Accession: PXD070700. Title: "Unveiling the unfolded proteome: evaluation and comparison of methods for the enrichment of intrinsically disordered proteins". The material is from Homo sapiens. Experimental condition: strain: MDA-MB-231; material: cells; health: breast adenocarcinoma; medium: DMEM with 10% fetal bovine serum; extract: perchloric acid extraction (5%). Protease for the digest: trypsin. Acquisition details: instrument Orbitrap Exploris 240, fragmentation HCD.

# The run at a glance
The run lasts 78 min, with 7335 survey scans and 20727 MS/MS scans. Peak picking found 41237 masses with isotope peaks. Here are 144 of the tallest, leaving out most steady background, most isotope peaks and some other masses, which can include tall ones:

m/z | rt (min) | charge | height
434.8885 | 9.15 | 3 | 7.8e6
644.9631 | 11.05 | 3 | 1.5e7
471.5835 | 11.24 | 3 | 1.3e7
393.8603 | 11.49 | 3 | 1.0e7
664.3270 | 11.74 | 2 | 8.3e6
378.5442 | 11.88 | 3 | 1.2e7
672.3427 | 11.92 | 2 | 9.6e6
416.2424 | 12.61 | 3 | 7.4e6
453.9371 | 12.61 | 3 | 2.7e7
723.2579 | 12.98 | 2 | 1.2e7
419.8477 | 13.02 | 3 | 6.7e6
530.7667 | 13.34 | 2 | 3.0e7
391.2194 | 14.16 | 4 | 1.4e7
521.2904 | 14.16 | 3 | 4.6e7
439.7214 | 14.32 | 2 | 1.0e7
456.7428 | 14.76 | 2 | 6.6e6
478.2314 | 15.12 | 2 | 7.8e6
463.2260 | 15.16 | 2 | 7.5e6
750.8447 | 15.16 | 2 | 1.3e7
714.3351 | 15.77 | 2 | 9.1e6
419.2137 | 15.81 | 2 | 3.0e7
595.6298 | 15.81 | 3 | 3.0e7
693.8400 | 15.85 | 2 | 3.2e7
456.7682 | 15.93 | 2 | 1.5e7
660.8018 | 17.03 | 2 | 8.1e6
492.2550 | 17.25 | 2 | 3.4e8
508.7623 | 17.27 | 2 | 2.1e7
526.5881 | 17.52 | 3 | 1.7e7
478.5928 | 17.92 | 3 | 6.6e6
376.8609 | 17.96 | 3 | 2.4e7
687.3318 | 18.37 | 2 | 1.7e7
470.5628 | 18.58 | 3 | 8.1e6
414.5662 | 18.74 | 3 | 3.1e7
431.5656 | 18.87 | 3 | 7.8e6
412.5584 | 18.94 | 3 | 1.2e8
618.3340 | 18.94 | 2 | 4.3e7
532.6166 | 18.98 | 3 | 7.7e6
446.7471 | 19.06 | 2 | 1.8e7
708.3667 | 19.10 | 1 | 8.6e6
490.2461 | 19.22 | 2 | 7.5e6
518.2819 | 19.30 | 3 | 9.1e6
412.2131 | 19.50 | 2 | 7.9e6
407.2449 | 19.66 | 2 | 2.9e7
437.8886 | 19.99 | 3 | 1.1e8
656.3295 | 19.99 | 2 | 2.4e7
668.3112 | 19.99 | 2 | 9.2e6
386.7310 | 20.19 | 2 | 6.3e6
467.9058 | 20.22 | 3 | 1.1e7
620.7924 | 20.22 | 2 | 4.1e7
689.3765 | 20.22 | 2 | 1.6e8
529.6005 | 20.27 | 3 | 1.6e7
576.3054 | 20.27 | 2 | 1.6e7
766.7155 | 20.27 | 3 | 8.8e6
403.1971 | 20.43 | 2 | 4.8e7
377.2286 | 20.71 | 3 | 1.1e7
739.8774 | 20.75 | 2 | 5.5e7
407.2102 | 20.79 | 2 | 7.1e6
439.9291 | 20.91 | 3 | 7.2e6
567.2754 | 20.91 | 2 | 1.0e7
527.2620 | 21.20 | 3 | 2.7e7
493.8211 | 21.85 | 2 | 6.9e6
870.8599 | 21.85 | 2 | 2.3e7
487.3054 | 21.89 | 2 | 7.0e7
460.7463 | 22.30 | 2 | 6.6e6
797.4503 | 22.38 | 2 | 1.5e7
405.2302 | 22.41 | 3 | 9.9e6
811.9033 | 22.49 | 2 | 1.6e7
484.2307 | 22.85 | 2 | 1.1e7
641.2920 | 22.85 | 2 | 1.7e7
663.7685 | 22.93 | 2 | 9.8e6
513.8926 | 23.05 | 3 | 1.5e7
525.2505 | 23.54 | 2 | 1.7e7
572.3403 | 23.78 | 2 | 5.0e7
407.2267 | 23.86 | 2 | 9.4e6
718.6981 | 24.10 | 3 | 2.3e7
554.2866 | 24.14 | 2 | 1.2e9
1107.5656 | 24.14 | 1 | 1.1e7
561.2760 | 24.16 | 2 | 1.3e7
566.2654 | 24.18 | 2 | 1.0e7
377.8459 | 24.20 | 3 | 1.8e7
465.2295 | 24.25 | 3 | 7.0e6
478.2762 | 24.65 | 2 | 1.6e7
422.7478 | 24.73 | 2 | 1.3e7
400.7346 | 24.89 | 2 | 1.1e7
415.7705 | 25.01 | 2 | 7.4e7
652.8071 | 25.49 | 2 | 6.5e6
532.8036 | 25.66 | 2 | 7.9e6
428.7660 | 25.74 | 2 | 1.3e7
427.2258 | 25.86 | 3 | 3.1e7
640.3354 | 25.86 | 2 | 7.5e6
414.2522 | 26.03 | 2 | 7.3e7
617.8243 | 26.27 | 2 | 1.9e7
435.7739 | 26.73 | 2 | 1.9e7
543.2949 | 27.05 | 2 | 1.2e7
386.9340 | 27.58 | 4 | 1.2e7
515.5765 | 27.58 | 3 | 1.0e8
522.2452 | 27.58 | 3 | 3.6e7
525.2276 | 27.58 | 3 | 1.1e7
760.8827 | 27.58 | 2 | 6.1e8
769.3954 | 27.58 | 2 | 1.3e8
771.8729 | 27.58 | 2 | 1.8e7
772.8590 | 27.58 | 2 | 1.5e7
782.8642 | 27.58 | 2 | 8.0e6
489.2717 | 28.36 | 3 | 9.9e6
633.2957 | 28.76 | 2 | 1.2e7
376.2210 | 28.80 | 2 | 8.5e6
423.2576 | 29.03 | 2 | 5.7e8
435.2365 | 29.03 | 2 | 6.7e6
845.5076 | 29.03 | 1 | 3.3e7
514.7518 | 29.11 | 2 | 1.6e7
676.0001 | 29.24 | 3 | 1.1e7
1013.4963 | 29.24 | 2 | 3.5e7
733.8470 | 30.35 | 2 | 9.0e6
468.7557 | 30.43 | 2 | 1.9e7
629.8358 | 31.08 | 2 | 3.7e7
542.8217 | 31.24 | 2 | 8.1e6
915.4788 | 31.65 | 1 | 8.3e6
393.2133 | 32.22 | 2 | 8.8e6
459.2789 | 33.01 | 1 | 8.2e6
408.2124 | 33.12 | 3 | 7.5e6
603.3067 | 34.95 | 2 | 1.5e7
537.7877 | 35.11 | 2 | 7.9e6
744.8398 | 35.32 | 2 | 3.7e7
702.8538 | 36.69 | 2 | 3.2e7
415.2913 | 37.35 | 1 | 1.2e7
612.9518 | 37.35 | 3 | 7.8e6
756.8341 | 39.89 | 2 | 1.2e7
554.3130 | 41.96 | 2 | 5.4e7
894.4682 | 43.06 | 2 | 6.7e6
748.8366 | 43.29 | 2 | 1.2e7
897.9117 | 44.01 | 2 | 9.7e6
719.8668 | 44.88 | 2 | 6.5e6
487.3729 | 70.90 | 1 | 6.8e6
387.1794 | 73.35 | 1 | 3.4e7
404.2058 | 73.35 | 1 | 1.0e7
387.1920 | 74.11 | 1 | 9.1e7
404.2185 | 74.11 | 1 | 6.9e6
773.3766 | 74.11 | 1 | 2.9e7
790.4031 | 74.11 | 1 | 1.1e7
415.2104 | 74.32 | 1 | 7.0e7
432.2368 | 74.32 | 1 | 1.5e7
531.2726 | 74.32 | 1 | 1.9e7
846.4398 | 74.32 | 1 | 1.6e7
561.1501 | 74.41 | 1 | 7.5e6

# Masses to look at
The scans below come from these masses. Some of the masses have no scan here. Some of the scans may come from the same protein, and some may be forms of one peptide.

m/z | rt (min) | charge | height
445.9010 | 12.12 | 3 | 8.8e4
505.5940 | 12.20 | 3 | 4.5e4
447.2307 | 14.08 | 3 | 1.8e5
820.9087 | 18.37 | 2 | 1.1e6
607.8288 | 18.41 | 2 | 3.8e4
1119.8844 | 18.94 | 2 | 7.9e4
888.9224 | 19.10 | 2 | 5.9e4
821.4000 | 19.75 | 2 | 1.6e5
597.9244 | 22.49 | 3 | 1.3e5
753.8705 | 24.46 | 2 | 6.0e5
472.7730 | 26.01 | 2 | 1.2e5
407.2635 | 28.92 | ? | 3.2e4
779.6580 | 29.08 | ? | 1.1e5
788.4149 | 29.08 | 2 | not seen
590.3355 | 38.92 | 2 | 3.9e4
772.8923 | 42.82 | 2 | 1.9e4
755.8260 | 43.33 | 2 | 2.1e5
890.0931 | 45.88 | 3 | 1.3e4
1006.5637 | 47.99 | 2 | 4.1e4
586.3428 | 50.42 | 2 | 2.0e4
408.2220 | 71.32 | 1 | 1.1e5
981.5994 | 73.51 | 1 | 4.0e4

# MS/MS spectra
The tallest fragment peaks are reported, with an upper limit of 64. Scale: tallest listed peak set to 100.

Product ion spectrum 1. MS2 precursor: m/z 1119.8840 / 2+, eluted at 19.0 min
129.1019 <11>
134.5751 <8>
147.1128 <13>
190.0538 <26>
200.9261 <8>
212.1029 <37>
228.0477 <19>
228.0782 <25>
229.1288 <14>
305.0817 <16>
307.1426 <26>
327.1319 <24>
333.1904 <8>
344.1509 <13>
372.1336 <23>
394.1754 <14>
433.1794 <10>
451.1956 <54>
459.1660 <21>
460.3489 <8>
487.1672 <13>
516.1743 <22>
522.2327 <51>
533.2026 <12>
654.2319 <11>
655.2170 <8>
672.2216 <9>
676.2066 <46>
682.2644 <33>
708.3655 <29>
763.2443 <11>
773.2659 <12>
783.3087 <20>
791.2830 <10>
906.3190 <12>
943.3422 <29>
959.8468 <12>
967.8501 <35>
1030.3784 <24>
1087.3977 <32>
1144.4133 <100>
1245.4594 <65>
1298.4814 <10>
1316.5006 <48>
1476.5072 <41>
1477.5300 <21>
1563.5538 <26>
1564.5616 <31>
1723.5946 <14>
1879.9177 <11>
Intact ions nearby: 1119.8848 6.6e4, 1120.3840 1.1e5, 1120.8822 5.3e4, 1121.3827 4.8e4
Interpretation: [Acetyl]-M[Oxidation]DPNC[Carbamidomethyl]SC[Carbamidomethyl]ATGGSC[Carbamidomethyl]TC[Carbamidomethyl]AGSC[Carbamidomethyl]K (99%)
Peak identities: 147.1128 -> y1 | 307.1426 -> y2 | 394.1754 -> y3 | 451.1956 -> y4 | 522.2327 -> y5 | 682.2644 -> y6 | 783.3087 -> y7 | 943.3422 -> y8 | 1030.3784 -> y9 | 1087.3977 -> y10 | 1144.4133 -> y11 | 1245.4594 -> y12 | 1316.5006 -> y13 | 1563.5538 -> y15 | 1723.5946 -> y16 | 967.8501 -> y18++ | 190.0538 -> b1 | 305.0817 -> b2 | 516.1743 -> b4 | 676.2066 -> b5 | 763.2443 -> b6 | 129.1019 -> y1-H2O | 433.1794 -> y4-H2O | 1298.4814 -> y13-H2O | 212.1029 -> internal PN | 327.1319 -> internal DPN | 372.1336 -> internal PNC[Carbamidomethyl] | 459.1660 -> internal PNC[Carbamidomethyl]S | 1564.5616 -> y15 isotope

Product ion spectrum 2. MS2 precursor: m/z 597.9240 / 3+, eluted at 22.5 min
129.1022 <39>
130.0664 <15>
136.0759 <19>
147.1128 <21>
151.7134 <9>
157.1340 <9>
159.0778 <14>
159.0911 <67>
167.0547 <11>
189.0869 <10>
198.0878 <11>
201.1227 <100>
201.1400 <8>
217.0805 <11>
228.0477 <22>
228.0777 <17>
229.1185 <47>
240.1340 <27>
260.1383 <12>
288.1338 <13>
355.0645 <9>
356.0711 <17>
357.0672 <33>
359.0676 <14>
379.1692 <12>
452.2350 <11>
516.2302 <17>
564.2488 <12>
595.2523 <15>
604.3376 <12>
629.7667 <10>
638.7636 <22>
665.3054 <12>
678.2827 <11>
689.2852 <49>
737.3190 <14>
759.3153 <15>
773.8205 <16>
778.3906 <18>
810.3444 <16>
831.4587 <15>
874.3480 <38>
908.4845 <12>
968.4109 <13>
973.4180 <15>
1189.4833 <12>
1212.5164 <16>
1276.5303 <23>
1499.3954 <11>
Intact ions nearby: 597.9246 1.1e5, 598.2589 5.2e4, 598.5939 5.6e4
Interpretation: VEWTSDTVDNEHM[Oxidation]GR (99%)
Peak identities: 379.1692 -> y3 | 516.2302 -> y4 | 759.3153 -> y6 | 874.3480 -> y7 | 973.4180 -> y8 | 1189.4833 -> y10 | 595.2523 -> y10++ | 638.7636 -> y11++ | 689.2852 -> y12++ | 229.1185 -> b2 | 1276.5303 -> b11 | 452.2350 -> y4-CH4SO | 810.3444 -> y7-CH4SO | 1212.5164 -> y11-CH4SO | 629.7667 -> y11-H2O++ | 773.8205 -> y13-NH3++ | 201.1227 -> a2 | 189.0869 -> internal TS | 217.0805 -> internal DT | 260.1383 -> internal WT-CO | 288.1338 -> internal WT | 159.0911 -> W immonium

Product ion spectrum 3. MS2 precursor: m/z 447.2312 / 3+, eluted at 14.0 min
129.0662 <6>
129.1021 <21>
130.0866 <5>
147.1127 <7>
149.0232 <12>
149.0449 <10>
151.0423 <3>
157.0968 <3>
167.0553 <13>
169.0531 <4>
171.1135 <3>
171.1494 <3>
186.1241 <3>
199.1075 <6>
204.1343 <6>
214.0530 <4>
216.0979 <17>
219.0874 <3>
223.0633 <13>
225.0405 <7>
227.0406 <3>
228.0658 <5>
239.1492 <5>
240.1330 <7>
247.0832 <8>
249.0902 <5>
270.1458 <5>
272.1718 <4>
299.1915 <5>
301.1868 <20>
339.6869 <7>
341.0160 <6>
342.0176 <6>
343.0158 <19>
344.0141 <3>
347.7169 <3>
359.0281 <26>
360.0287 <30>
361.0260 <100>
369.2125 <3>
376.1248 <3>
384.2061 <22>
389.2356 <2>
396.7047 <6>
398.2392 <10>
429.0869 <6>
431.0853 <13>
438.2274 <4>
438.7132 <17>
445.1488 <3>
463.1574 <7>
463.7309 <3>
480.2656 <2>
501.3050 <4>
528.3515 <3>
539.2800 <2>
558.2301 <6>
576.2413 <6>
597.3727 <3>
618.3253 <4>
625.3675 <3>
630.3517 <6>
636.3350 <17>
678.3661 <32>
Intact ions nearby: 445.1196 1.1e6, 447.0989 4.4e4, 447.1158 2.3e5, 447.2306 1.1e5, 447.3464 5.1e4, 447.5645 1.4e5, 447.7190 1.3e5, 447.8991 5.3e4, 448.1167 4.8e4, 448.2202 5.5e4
Interpretation: TNVVTM[Oxidation]PTAHPR (90%)
Peak identities: 272.1718 -> y2 | 480.2656 -> y4 | 678.3661 -> y6 | 339.6869 -> y6++ | 463.7309 -> y8++ | 216.0979 -> b2

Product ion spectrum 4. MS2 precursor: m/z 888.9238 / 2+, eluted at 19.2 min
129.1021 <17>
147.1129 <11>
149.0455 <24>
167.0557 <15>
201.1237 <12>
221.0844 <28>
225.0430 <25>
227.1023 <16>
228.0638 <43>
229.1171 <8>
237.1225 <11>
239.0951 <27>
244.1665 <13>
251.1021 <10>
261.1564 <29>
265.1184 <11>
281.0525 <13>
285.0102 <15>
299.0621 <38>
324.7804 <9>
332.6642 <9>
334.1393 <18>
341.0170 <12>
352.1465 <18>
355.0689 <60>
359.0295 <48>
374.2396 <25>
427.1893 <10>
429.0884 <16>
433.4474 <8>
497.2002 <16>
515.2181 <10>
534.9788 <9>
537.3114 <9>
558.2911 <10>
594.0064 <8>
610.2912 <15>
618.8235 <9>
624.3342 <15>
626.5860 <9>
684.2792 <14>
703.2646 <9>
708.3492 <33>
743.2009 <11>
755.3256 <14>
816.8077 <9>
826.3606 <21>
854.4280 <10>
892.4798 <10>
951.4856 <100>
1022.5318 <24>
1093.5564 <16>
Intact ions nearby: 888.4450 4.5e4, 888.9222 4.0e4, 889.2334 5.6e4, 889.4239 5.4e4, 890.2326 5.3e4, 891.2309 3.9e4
Interpretation: APEQ[Deamidated]EQAAPGPAAGGEAPK (80%); else APEQEQ[Deamidated]AAPGPAAGGEAPK (5%); else something else (15%)
Peak identities (top candidate): 147.1129 -> y1 | 244.1665 -> y2 | 558.2911 -> y6 | 854.4280 -> y10 | 951.4856 -> y11 | 1022.5318 -> y12 | 1093.5564 -> y13 | 427.1893 -> b4 | 684.2792 -> b6 | 755.3256 -> b7 | 826.3606 -> b8 | 129.1021 -> y1-H2O

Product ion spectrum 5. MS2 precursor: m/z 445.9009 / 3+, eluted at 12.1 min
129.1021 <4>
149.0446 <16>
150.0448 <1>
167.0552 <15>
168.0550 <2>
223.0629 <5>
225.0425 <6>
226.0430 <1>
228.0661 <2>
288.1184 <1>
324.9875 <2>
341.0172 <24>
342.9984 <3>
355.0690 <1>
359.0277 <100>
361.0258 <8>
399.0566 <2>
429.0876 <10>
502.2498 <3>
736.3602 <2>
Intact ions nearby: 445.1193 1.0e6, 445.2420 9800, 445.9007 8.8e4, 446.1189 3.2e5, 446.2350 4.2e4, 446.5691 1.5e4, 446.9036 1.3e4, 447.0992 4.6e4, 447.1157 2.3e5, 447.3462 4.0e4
Interpretation: KTADLAPHPEEK (60%); else something else (40%)
Peak identities: 502.2498 -> y4 | 736.3602 -> y6 | 129.1021 -> y1-H2O

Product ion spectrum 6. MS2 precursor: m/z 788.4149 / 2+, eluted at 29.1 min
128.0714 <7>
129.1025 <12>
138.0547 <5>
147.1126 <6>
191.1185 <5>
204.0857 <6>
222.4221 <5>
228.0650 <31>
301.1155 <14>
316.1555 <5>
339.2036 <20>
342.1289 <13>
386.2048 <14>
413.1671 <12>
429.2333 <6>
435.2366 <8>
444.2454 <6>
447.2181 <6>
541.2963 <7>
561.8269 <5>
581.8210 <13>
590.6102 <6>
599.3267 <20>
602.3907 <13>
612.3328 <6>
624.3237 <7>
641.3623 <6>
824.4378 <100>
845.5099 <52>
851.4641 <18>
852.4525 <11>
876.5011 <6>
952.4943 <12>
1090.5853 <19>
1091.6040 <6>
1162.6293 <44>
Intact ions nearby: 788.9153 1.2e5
Interpretation: AGGDLPLQPQPGGAAAR (90%)
Peak identities: 599.3267 -> y7 | 824.4378 -> y9 | 952.4943 -> y10 | 1162.6293 -> y12 | 581.8210 -> y12++ | 301.1155 -> b4 | 339.2036 -> internal PLQ

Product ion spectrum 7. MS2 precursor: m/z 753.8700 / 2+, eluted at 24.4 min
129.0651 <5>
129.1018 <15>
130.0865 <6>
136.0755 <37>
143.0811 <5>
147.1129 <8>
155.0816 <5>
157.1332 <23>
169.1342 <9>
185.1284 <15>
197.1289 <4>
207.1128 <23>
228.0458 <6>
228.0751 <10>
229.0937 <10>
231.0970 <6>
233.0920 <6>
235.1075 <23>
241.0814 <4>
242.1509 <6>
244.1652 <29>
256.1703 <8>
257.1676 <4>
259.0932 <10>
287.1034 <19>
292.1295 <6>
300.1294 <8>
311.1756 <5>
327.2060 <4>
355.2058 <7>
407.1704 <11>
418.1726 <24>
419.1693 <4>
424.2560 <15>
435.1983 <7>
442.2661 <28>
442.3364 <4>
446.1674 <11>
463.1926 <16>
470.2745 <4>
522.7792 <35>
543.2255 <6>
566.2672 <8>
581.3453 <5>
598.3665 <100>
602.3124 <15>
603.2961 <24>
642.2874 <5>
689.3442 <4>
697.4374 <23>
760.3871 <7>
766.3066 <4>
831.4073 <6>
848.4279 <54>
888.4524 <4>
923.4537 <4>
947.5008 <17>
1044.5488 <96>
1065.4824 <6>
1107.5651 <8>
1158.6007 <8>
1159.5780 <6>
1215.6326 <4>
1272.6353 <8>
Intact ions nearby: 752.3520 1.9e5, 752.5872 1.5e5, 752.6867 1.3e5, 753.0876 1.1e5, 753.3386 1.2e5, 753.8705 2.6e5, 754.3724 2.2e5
Interpretation: YAGGNPVC[Trioxidation]VRPTPK (90%)
Peak identities: 147.1129 -> y1 | 244.1652 -> y2 | 442.2661 -> y4 | 598.3665 -> y5 | 697.4374 -> y6 | 848.4279 -> y7 | 947.5008 -> y8 | 1044.5488 -> y9 | 522.7792 -> y9++ | 1158.6007 -> y10 | 1272.6353 -> y12 | 235.1075 -> b2 | 292.1295 -> b3 | 463.1926 -> b5 | 1065.4824 -> b10 | 129.1018 -> y1-H2O | 130.0865 -> y1-NH3 | 327.2060 -> y3-H2O | 424.2560 -> y4-H2O | 581.3453 -> y5-NH3 | 831.4073 -> y7-NH3 | 446.1674 -> b5-NH3 | 543.2255 -> b6-NH3 | 642.2874 -> b7-NH3 | 207.1128 -> a2 | 435.1983 -> a5 | 129.0651 -> internal AG | 169.1342 -> internal PV-CO | 197.1289 -> internal PV | 229.0937 -> internal GGN | 300.1294 -> internal AGGN | 355.2058 -> internal RPT | 407.1704 -> internal C[Trioxidation]VR | 603.2961 -> internal PVC[Trioxidation]VR | 136.0755 -> Y immonium

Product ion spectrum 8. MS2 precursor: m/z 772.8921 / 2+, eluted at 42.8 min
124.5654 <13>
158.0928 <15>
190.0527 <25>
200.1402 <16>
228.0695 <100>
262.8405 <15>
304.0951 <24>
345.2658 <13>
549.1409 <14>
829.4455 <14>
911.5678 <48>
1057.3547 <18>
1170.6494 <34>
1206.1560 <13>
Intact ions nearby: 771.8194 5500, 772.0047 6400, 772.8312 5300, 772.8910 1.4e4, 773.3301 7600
Interpretation: [Acetyl]-M[Oxidation]NAGSDPVVIVSAAR (90%)
Peak identities: 911.5678 -> y9 | 1170.6494 -> y12 | 190.0527 -> b1 | 304.0951 -> b2 | 158.0928 -> y1-NH3

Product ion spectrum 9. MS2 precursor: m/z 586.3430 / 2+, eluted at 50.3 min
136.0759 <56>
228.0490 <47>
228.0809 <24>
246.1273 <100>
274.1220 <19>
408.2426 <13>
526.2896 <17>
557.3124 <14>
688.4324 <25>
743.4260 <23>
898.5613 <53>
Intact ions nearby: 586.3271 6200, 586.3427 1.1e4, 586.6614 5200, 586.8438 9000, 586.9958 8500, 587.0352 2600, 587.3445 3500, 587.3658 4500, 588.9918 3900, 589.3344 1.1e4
Interpretation: C[Carbamidomethyl]IPISDLILK (60%); else something else (40%)
Peak identities: 688.4324 -> y6 | 898.5613 -> y8 | 274.1220 -> b2 | 246.1273 -> a2 | 526.2896 -> internal PISDL

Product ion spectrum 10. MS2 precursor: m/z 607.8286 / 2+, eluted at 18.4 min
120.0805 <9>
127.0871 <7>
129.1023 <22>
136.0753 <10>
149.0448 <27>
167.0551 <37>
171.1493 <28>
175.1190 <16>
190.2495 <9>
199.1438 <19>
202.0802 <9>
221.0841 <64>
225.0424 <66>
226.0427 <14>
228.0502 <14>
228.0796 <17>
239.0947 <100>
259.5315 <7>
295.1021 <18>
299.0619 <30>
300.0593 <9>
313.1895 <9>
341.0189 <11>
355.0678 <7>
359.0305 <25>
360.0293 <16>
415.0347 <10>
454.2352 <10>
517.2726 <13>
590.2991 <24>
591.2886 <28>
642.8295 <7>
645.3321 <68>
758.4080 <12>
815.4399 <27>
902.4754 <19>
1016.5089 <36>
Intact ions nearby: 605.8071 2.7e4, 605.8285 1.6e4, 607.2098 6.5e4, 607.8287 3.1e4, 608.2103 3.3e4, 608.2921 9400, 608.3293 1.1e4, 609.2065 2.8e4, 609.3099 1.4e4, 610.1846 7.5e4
Interpretation: VVNSGLGASPASR (99%)
Peak identities: 175.1190 -> y1 | 517.2726 -> y5 | 645.3321 -> y7 | 758.4080 -> y8 | 815.4399 -> y9 | 902.4754 -> y10 | 1016.5089 -> y11 | 199.1438 -> b2 | 313.1895 -> b3 | 171.1493 -> a2

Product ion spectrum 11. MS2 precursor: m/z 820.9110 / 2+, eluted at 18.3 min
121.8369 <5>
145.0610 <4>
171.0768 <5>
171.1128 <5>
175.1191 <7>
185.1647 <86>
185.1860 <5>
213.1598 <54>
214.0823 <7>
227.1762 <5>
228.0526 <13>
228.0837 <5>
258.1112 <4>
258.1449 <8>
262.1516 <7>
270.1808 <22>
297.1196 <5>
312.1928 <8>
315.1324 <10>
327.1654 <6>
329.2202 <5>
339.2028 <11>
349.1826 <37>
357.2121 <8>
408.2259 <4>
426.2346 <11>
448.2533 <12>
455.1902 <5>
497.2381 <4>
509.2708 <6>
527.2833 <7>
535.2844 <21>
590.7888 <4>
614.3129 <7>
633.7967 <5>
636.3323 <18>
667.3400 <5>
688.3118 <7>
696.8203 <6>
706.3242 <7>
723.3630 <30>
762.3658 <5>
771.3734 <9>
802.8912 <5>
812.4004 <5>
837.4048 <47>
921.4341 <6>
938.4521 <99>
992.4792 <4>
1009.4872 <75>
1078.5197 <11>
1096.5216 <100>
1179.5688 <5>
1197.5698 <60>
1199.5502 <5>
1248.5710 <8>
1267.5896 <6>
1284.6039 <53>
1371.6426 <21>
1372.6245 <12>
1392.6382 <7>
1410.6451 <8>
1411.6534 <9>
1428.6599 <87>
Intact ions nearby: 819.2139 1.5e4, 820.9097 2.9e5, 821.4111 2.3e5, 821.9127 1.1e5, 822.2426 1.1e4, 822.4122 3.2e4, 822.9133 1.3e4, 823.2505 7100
Interpretation: VLGSSTSATNSTSVSSR (99%)
Peak identities: 175.1191 -> y1 | 262.1516 -> y2 | 349.1826 -> y3 | 448.2533 -> y4 | 535.2844 -> y5 | 636.3323 -> y6 | 723.3630 -> y7 | 837.4048 -> y8 | 938.4521 -> y9 | 1009.4872 -> y10 | 1096.5216 -> y11 | 1197.5698 -> y12 | 1284.6039 -> y13 | 1371.6426 -> y14 | 1428.6599 -> y15 | 771.3734 -> y16++ | 213.1598 -> b2 | 270.1808 -> b3 | 357.2121 -> b4 | 921.4341 -> y9-NH3 | 1078.5197 -> y11-H2O | 1179.5688 -> y12-H2O | 633.7967 -> y13-H2O++ | 1410.6451 -> y15-H2O | 762.3658 -> y16-H2O++ | 339.2028 -> b4-H2O | 426.2346 -> b5-H2O | 527.2833 -> b6-H2O | 614.3129 -> b7-H2O | 185.1647 -> a2 | 329.2202 -> a4 | 812.4004 -> precursor-NH3++ | 145.0610 -> internal GS | 171.1128 -> internal LG | 258.1449 -> internal LGS | 1411.6534 -> y15-H2O isotope

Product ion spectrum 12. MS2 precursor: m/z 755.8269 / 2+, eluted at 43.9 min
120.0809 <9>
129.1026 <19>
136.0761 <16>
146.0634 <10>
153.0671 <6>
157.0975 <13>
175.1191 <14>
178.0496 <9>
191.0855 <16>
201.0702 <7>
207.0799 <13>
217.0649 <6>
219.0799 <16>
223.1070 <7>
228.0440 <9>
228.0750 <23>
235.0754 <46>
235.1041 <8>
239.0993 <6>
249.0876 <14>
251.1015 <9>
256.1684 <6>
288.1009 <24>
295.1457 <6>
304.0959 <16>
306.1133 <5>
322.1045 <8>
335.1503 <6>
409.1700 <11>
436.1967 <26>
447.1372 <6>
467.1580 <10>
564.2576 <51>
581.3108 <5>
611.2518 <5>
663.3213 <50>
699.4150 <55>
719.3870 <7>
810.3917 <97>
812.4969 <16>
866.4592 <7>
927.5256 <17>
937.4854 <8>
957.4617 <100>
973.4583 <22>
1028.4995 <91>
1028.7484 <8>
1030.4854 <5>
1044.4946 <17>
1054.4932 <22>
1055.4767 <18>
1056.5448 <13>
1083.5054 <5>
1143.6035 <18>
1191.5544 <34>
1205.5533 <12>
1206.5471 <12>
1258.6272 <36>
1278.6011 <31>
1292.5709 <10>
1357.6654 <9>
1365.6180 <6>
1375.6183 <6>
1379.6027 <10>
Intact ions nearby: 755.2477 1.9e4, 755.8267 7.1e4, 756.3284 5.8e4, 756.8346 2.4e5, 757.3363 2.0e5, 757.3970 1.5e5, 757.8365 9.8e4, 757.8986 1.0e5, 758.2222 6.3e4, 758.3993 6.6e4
Interpretation: M[Oxidation]ASPPESDGFSDVR (60%); else something else (40%)
Peak identities: 175.1191 -> y1 | 1205.5533 -> y11 | 1292.5709 -> y12 | 219.0799 -> b2 | 306.1133 -> b3 | 663.3213 -> y6-NH3 | 201.0702 -> b2-H2O | 288.1009 -> b3-H2O | 611.2518 -> b6-H2O | 191.0855 -> a2 | 120.0809 -> F immonium | 1206.5471 -> y11 isotope

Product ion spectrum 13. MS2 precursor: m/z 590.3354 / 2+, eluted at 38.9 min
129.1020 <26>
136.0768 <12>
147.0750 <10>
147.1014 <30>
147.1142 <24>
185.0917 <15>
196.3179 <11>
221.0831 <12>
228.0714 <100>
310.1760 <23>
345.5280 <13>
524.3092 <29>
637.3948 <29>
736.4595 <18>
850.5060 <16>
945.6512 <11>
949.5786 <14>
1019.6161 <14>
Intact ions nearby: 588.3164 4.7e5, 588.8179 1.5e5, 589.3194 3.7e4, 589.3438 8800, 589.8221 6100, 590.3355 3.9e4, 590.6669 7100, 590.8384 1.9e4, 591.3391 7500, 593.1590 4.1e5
Interpretation: ETVNVITLYK (99%)
Peak identities: 147.1142 -> y1 | 310.1760 -> y2 | 524.3092 -> y4 | 637.3948 -> y5 | 736.4595 -> y6 | 850.5060 -> y7 | 949.5786 -> y8 | 129.1020 -> y1-H2O | 136.0768 -> Y immonium

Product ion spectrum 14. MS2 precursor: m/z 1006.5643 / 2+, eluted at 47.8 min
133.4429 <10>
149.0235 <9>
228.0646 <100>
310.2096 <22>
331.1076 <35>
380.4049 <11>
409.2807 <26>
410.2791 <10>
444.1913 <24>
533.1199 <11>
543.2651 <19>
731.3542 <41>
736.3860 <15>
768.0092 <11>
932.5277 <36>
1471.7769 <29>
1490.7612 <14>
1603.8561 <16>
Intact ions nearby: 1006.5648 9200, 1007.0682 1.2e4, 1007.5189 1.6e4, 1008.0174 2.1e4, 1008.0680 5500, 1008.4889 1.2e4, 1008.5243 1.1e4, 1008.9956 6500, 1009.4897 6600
Interpretation: VPIVIQDDSLPAGPPPQIR (60%); else something else (40%)
Peak identities: 932.5277 -> y9 | 1490.7612 -> y14 | 1603.8561 -> y15 | 310.2096 -> b3 | 409.2807 -> b4

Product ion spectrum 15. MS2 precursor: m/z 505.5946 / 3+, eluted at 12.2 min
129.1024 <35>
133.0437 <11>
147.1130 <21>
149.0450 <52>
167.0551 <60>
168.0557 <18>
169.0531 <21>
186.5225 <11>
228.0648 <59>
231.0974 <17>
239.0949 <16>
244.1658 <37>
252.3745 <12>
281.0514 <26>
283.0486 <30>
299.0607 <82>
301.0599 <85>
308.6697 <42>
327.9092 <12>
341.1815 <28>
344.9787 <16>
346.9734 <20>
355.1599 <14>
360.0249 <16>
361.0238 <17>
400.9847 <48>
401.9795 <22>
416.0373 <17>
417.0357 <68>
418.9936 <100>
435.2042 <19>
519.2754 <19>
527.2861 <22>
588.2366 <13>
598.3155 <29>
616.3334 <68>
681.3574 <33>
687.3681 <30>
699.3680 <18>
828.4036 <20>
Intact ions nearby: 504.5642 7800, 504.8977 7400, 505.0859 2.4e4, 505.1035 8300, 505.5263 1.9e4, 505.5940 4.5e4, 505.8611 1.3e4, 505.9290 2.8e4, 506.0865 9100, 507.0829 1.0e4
Interpretation: KETPAATEAPSSTPK (99%)
Peak identities: 147.1130 -> y1 | 244.1658 -> y2 | 519.2754 -> y5 | 616.3334 -> y6 | 308.6697 -> y6++ | 687.3681 -> y7 | 527.2861 -> b5 | 598.3155 -> b6 | 699.3680 -> b7 | 828.4036 -> b8 | 129.1024 -> y1-H2O | 341.1815 -> b3-H2O | 681.3574 -> b7-H2O

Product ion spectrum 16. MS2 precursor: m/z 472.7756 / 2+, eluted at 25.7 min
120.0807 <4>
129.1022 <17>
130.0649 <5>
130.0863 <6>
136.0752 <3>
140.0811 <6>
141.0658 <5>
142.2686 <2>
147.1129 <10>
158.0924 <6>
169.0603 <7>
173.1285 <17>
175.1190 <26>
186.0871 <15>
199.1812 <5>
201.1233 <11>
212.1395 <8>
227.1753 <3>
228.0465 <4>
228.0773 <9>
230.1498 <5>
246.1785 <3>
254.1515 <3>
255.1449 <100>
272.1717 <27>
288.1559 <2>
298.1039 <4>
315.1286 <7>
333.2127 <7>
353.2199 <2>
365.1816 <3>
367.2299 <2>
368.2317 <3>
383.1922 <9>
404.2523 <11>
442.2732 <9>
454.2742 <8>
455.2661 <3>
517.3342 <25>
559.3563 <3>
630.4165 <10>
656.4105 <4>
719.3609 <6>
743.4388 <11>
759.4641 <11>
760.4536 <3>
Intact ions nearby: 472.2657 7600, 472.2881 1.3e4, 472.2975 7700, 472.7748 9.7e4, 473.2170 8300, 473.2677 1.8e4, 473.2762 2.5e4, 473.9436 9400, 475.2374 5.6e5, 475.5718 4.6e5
Interpretation: ANEILASVK (99%)
Peak identities: 147.1129 -> y1 | 246.1785 -> y2 | 333.2127 -> y3 | 404.2523 -> y4 | 517.3342 -> y5 | 630.4165 -> y6 | 759.4641 -> y7 | 186.0871 -> b2 | 315.1286 -> b3 | 129.1022 -> y1-H2O | 130.0863 -> y1-NH3 | 169.0603 -> b2-NH3 | 298.1039 -> b3-NH3 | 158.0924 -> a2

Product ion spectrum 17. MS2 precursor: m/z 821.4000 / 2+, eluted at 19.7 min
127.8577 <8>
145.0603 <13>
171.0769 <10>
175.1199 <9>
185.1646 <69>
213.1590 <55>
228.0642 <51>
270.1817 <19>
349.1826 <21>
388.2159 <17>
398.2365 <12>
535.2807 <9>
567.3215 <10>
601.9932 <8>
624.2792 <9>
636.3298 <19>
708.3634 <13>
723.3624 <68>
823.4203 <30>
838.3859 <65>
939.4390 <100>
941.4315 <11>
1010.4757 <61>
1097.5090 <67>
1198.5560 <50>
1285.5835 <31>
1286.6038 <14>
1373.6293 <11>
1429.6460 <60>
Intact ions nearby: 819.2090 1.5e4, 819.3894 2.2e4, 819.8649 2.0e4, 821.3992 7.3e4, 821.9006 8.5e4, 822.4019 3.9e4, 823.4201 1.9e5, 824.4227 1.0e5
Relative to scan 11, this peptide measures about 0.98 Da heavier. Shared peaks include scan 11's b2, b3, y1, y3, y5, y6 and y7. Moved by the same mass: scan 11's y8 to 838.3859, y9 to 939.4390, y10 to 1010.4757, y11 to 1097.5090, y12 to 1198.5560.
Interpretation: VLGSSTSATN[Deamidated]STSVSSR (99%)
Peak identities: 175.1199 -> y1 | 349.1826 -> y3 | 535.2807 -> y5 | 636.3298 -> y6 | 723.3624 -> y7 | 838.3859 -> y8 | 939.4390 -> y9 | 1010.4757 -> y10 | 1097.5090 -> y11 | 1198.5560 -> y12 | 1285.5835 -> y13 | 1429.6460 -> y15 | 213.1590 -> b2 | 270.1817 -> b3 | 185.1646 -> a2 | 145.0603 -> internal GS

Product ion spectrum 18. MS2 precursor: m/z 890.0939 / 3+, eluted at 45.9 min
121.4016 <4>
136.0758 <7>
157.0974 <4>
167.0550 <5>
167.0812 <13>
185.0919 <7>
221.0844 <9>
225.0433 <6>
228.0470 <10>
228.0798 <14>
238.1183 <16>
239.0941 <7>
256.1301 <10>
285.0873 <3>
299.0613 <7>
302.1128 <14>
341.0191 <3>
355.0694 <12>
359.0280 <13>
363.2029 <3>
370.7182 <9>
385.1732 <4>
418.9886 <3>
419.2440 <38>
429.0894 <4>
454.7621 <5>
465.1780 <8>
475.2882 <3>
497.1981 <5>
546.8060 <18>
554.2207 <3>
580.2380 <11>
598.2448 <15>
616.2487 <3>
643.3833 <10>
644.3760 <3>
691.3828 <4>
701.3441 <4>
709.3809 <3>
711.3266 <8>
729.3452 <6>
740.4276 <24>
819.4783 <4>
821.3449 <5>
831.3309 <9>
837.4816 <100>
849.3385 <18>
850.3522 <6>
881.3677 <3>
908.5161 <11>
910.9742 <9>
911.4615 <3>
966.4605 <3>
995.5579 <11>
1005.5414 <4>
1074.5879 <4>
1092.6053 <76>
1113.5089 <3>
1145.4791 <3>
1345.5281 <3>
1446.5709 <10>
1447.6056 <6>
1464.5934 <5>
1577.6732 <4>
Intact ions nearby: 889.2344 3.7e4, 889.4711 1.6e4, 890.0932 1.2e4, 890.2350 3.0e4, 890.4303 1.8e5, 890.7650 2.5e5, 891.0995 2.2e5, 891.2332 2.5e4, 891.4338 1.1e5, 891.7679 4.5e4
Interpretation: WDYPEGTPNGGSTTLPSAPPPASAGLK (90%)
Peak identities: 475.2882 -> y5 | 643.3833 -> y7 | 740.4276 -> y8 | 370.7182 -> y8++ | 837.4816 -> y9 | 419.2440 -> y9++ | 908.5161 -> y10 | 454.7621 -> y10++ | 995.5579 -> y11 | 1092.6053 -> y12 | 546.8060 -> y12++ | 302.1128 -> b2 | 465.1780 -> b3 | 849.3385 -> b7 | 819.4783 -> y9-H2O | 1074.5879 -> y12-H2O | 831.3309 -> b7-H2O | 1345.5281 -> b13-NH3 | 1446.5709 -> b14-NH3 | 821.3449 -> a7 | 157.0974 -> internal PS-CO | 167.0812 -> internal PS-H2O | 185.0919 -> internal PS | 238.1183 -> internal GTP-H2O | 256.1301 -> internal GTP | 363.2029 -> internal APPP | 385.1732 -> internal PEGT | 136.0758 -> Y immonium

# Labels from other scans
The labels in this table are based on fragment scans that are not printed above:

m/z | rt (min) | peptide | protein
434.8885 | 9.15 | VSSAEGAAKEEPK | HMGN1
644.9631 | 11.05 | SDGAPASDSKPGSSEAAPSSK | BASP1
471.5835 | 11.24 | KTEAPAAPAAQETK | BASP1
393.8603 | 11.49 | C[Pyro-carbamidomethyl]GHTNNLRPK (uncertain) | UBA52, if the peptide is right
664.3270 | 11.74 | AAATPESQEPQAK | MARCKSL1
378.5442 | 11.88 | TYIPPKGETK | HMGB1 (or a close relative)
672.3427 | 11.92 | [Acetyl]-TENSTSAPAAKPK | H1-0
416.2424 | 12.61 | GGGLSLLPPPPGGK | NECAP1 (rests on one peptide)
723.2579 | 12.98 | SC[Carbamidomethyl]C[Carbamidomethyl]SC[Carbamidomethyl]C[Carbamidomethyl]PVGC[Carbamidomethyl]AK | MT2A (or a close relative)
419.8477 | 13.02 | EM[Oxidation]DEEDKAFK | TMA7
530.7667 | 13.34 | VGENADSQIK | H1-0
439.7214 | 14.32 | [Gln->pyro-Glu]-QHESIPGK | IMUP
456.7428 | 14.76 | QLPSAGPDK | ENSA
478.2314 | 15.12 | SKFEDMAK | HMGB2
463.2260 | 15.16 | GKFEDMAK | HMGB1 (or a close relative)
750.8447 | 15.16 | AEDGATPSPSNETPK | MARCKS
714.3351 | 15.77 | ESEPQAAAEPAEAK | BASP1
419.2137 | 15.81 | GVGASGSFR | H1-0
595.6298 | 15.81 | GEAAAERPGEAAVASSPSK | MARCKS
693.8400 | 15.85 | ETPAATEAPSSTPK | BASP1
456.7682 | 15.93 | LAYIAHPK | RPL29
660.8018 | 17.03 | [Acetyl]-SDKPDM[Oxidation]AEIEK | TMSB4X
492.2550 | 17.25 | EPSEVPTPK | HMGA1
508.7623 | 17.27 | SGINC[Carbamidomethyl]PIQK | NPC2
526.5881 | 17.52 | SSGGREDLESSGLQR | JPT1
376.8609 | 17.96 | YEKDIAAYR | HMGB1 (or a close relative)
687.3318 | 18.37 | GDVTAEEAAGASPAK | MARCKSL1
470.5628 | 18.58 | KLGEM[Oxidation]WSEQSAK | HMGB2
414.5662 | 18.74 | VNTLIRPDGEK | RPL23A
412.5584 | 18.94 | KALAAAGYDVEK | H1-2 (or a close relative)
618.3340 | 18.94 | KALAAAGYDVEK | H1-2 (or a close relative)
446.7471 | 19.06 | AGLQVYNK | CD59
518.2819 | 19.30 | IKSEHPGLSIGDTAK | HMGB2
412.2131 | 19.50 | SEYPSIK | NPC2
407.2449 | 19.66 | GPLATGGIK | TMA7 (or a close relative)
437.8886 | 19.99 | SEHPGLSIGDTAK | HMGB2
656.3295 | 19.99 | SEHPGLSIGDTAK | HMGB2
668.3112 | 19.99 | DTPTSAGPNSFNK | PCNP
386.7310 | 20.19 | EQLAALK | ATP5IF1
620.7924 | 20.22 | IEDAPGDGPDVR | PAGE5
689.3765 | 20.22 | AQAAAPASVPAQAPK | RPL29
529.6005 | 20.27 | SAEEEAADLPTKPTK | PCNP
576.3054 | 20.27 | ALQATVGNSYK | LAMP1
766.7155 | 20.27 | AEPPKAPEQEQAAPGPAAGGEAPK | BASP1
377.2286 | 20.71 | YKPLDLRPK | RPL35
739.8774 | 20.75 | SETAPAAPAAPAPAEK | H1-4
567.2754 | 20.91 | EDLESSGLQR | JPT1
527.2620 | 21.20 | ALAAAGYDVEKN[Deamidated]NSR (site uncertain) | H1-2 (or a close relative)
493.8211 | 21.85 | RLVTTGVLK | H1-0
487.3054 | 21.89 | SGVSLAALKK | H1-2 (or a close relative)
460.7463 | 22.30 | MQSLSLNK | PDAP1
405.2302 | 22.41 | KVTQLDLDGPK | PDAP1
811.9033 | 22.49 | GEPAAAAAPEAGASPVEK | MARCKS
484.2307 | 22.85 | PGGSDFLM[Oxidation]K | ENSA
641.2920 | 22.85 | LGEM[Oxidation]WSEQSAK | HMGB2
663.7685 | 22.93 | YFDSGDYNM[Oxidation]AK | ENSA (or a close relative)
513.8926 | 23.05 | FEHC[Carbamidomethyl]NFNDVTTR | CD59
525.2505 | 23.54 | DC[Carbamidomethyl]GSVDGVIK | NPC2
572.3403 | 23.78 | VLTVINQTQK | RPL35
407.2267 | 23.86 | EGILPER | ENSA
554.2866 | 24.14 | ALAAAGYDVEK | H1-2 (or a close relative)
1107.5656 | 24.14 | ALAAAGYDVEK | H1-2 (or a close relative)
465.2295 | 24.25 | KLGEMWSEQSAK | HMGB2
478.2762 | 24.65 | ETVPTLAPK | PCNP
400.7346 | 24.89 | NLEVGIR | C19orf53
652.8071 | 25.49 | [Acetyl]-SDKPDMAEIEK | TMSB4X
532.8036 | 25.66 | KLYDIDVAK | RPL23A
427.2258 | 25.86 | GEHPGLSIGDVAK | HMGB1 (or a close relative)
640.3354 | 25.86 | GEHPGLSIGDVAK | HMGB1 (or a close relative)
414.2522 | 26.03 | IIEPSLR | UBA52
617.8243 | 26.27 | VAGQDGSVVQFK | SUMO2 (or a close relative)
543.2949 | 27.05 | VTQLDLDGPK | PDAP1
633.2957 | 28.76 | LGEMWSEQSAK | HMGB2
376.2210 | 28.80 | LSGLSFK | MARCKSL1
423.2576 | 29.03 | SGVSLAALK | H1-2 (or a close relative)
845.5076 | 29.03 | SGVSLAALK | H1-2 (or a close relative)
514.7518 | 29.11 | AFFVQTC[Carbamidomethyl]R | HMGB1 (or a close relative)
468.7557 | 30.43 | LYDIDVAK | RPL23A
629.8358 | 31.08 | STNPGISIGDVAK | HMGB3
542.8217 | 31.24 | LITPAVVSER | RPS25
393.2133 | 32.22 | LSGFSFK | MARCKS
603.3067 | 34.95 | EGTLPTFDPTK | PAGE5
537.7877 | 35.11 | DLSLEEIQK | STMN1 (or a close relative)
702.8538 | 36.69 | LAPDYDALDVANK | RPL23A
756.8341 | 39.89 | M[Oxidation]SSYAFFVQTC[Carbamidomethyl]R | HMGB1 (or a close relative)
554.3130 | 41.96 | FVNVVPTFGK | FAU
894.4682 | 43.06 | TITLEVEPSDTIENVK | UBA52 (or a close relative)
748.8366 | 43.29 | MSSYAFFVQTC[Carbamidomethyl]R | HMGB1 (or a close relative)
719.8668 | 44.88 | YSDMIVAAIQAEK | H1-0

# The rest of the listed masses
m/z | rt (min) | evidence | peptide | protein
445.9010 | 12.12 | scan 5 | KTADLAPHPEEK (uncertain) | MICU1, if the peptide is right
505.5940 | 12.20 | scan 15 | KETPAATEAPSSTPK | BASP1
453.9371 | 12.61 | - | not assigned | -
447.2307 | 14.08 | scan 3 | TNVVTM[Oxidation]PTAHPR | TCOF1
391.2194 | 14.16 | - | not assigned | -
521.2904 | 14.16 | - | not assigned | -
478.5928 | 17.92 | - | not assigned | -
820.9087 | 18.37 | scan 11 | VLGSSTSATNSTSVSSR | PCLAF
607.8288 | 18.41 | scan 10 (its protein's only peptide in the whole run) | VVNSGLGASPASR | EPSTI1 (rests on one peptide)
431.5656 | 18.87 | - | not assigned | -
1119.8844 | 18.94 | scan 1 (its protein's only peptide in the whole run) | [Acetyl]-M[Oxidation]DPNC[Carbamidomethyl]SC[Carbamidomethyl]ATGGSC[Carbamidomethyl]TC[Carbamidomethyl]AGSC[Carbamidomethyl]K | MT1E (rests on one peptide)
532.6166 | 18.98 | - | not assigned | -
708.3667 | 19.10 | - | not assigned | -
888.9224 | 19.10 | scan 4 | APEQ[Deamidated]EQAAPGPAAGGEAPK (site uncertain) | BASP1
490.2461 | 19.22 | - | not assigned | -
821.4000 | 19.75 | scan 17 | VLGSSTSATN[Deamidated]STSVSSR | PCLAF
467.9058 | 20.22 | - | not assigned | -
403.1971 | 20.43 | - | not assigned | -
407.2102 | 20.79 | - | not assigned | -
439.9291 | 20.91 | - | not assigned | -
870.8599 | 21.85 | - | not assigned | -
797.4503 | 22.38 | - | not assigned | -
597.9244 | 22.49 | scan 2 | VEWTSDTVDNEHM[Oxidation]GR | PPP1R11
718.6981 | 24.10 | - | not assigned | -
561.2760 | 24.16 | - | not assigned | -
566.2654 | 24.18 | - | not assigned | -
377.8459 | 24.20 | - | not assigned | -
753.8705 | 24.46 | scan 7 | YAGGNPVC[Trioxidation]VRPTPK | PCLAF
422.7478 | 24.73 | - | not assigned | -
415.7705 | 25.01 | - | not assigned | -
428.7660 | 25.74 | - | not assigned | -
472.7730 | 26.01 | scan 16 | ANEILASVK | PODXL
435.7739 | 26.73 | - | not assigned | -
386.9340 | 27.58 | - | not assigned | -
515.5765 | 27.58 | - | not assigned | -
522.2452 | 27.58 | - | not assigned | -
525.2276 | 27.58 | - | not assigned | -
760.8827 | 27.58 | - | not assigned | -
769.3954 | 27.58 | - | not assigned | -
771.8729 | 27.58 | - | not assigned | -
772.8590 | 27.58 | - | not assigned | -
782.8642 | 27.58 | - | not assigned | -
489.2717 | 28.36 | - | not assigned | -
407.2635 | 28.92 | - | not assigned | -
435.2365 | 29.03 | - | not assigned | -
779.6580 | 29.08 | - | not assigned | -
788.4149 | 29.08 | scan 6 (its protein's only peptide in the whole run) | AGGDLPLQPQPGGAAAR | SCRIB (rests on one peptide)
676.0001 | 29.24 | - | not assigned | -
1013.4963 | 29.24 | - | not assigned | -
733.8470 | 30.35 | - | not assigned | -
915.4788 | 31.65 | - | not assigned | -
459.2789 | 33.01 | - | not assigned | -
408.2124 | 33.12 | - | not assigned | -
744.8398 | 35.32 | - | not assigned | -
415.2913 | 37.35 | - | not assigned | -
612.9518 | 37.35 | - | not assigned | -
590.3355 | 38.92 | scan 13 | ETVNVITLYK | TSG101
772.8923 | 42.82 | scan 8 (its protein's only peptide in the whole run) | [Acetyl]-M[Oxidation]NAGSDPVVIVSAAR | ACAT2 (rests on one peptide)
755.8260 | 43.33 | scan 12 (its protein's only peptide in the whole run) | M[Oxidation]ASPPESDGFSDVR (uncertain) | IRS1, if the peptide is right (rests on one peptide)
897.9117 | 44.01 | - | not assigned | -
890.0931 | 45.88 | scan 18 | WDYPEGTPNGGSTTLPSAPPPASAGLK | NBDY
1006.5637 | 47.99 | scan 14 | VPIVIQDDSLPAGPPPQIR (uncertain) | SZRD1, if the peptide is right
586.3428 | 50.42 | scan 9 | C[Carbamidomethyl]IPISDLILK (uncertain) | SLC49A4, if the peptide is right
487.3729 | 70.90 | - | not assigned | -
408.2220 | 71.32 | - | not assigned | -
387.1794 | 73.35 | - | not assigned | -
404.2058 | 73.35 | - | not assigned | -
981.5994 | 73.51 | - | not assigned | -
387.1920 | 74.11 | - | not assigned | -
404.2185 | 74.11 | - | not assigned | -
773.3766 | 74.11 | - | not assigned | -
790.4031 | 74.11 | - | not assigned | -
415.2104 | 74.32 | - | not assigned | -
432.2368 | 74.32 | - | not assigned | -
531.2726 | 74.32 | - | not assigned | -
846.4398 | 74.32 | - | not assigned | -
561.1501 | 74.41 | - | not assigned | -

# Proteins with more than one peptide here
- Scans 4 and 15: 2 peptides of Brain acid soluble protein 1 (BASP1, P80723). These scans cover residues 103-121 and 184-198 of its 227 residues.
- Scans 7, 11 and 17: 2 peptides of PCNA-associated factor (PCLAF, Q15004). These scans cover residues 25-41 and 47-60 of its 111 residues.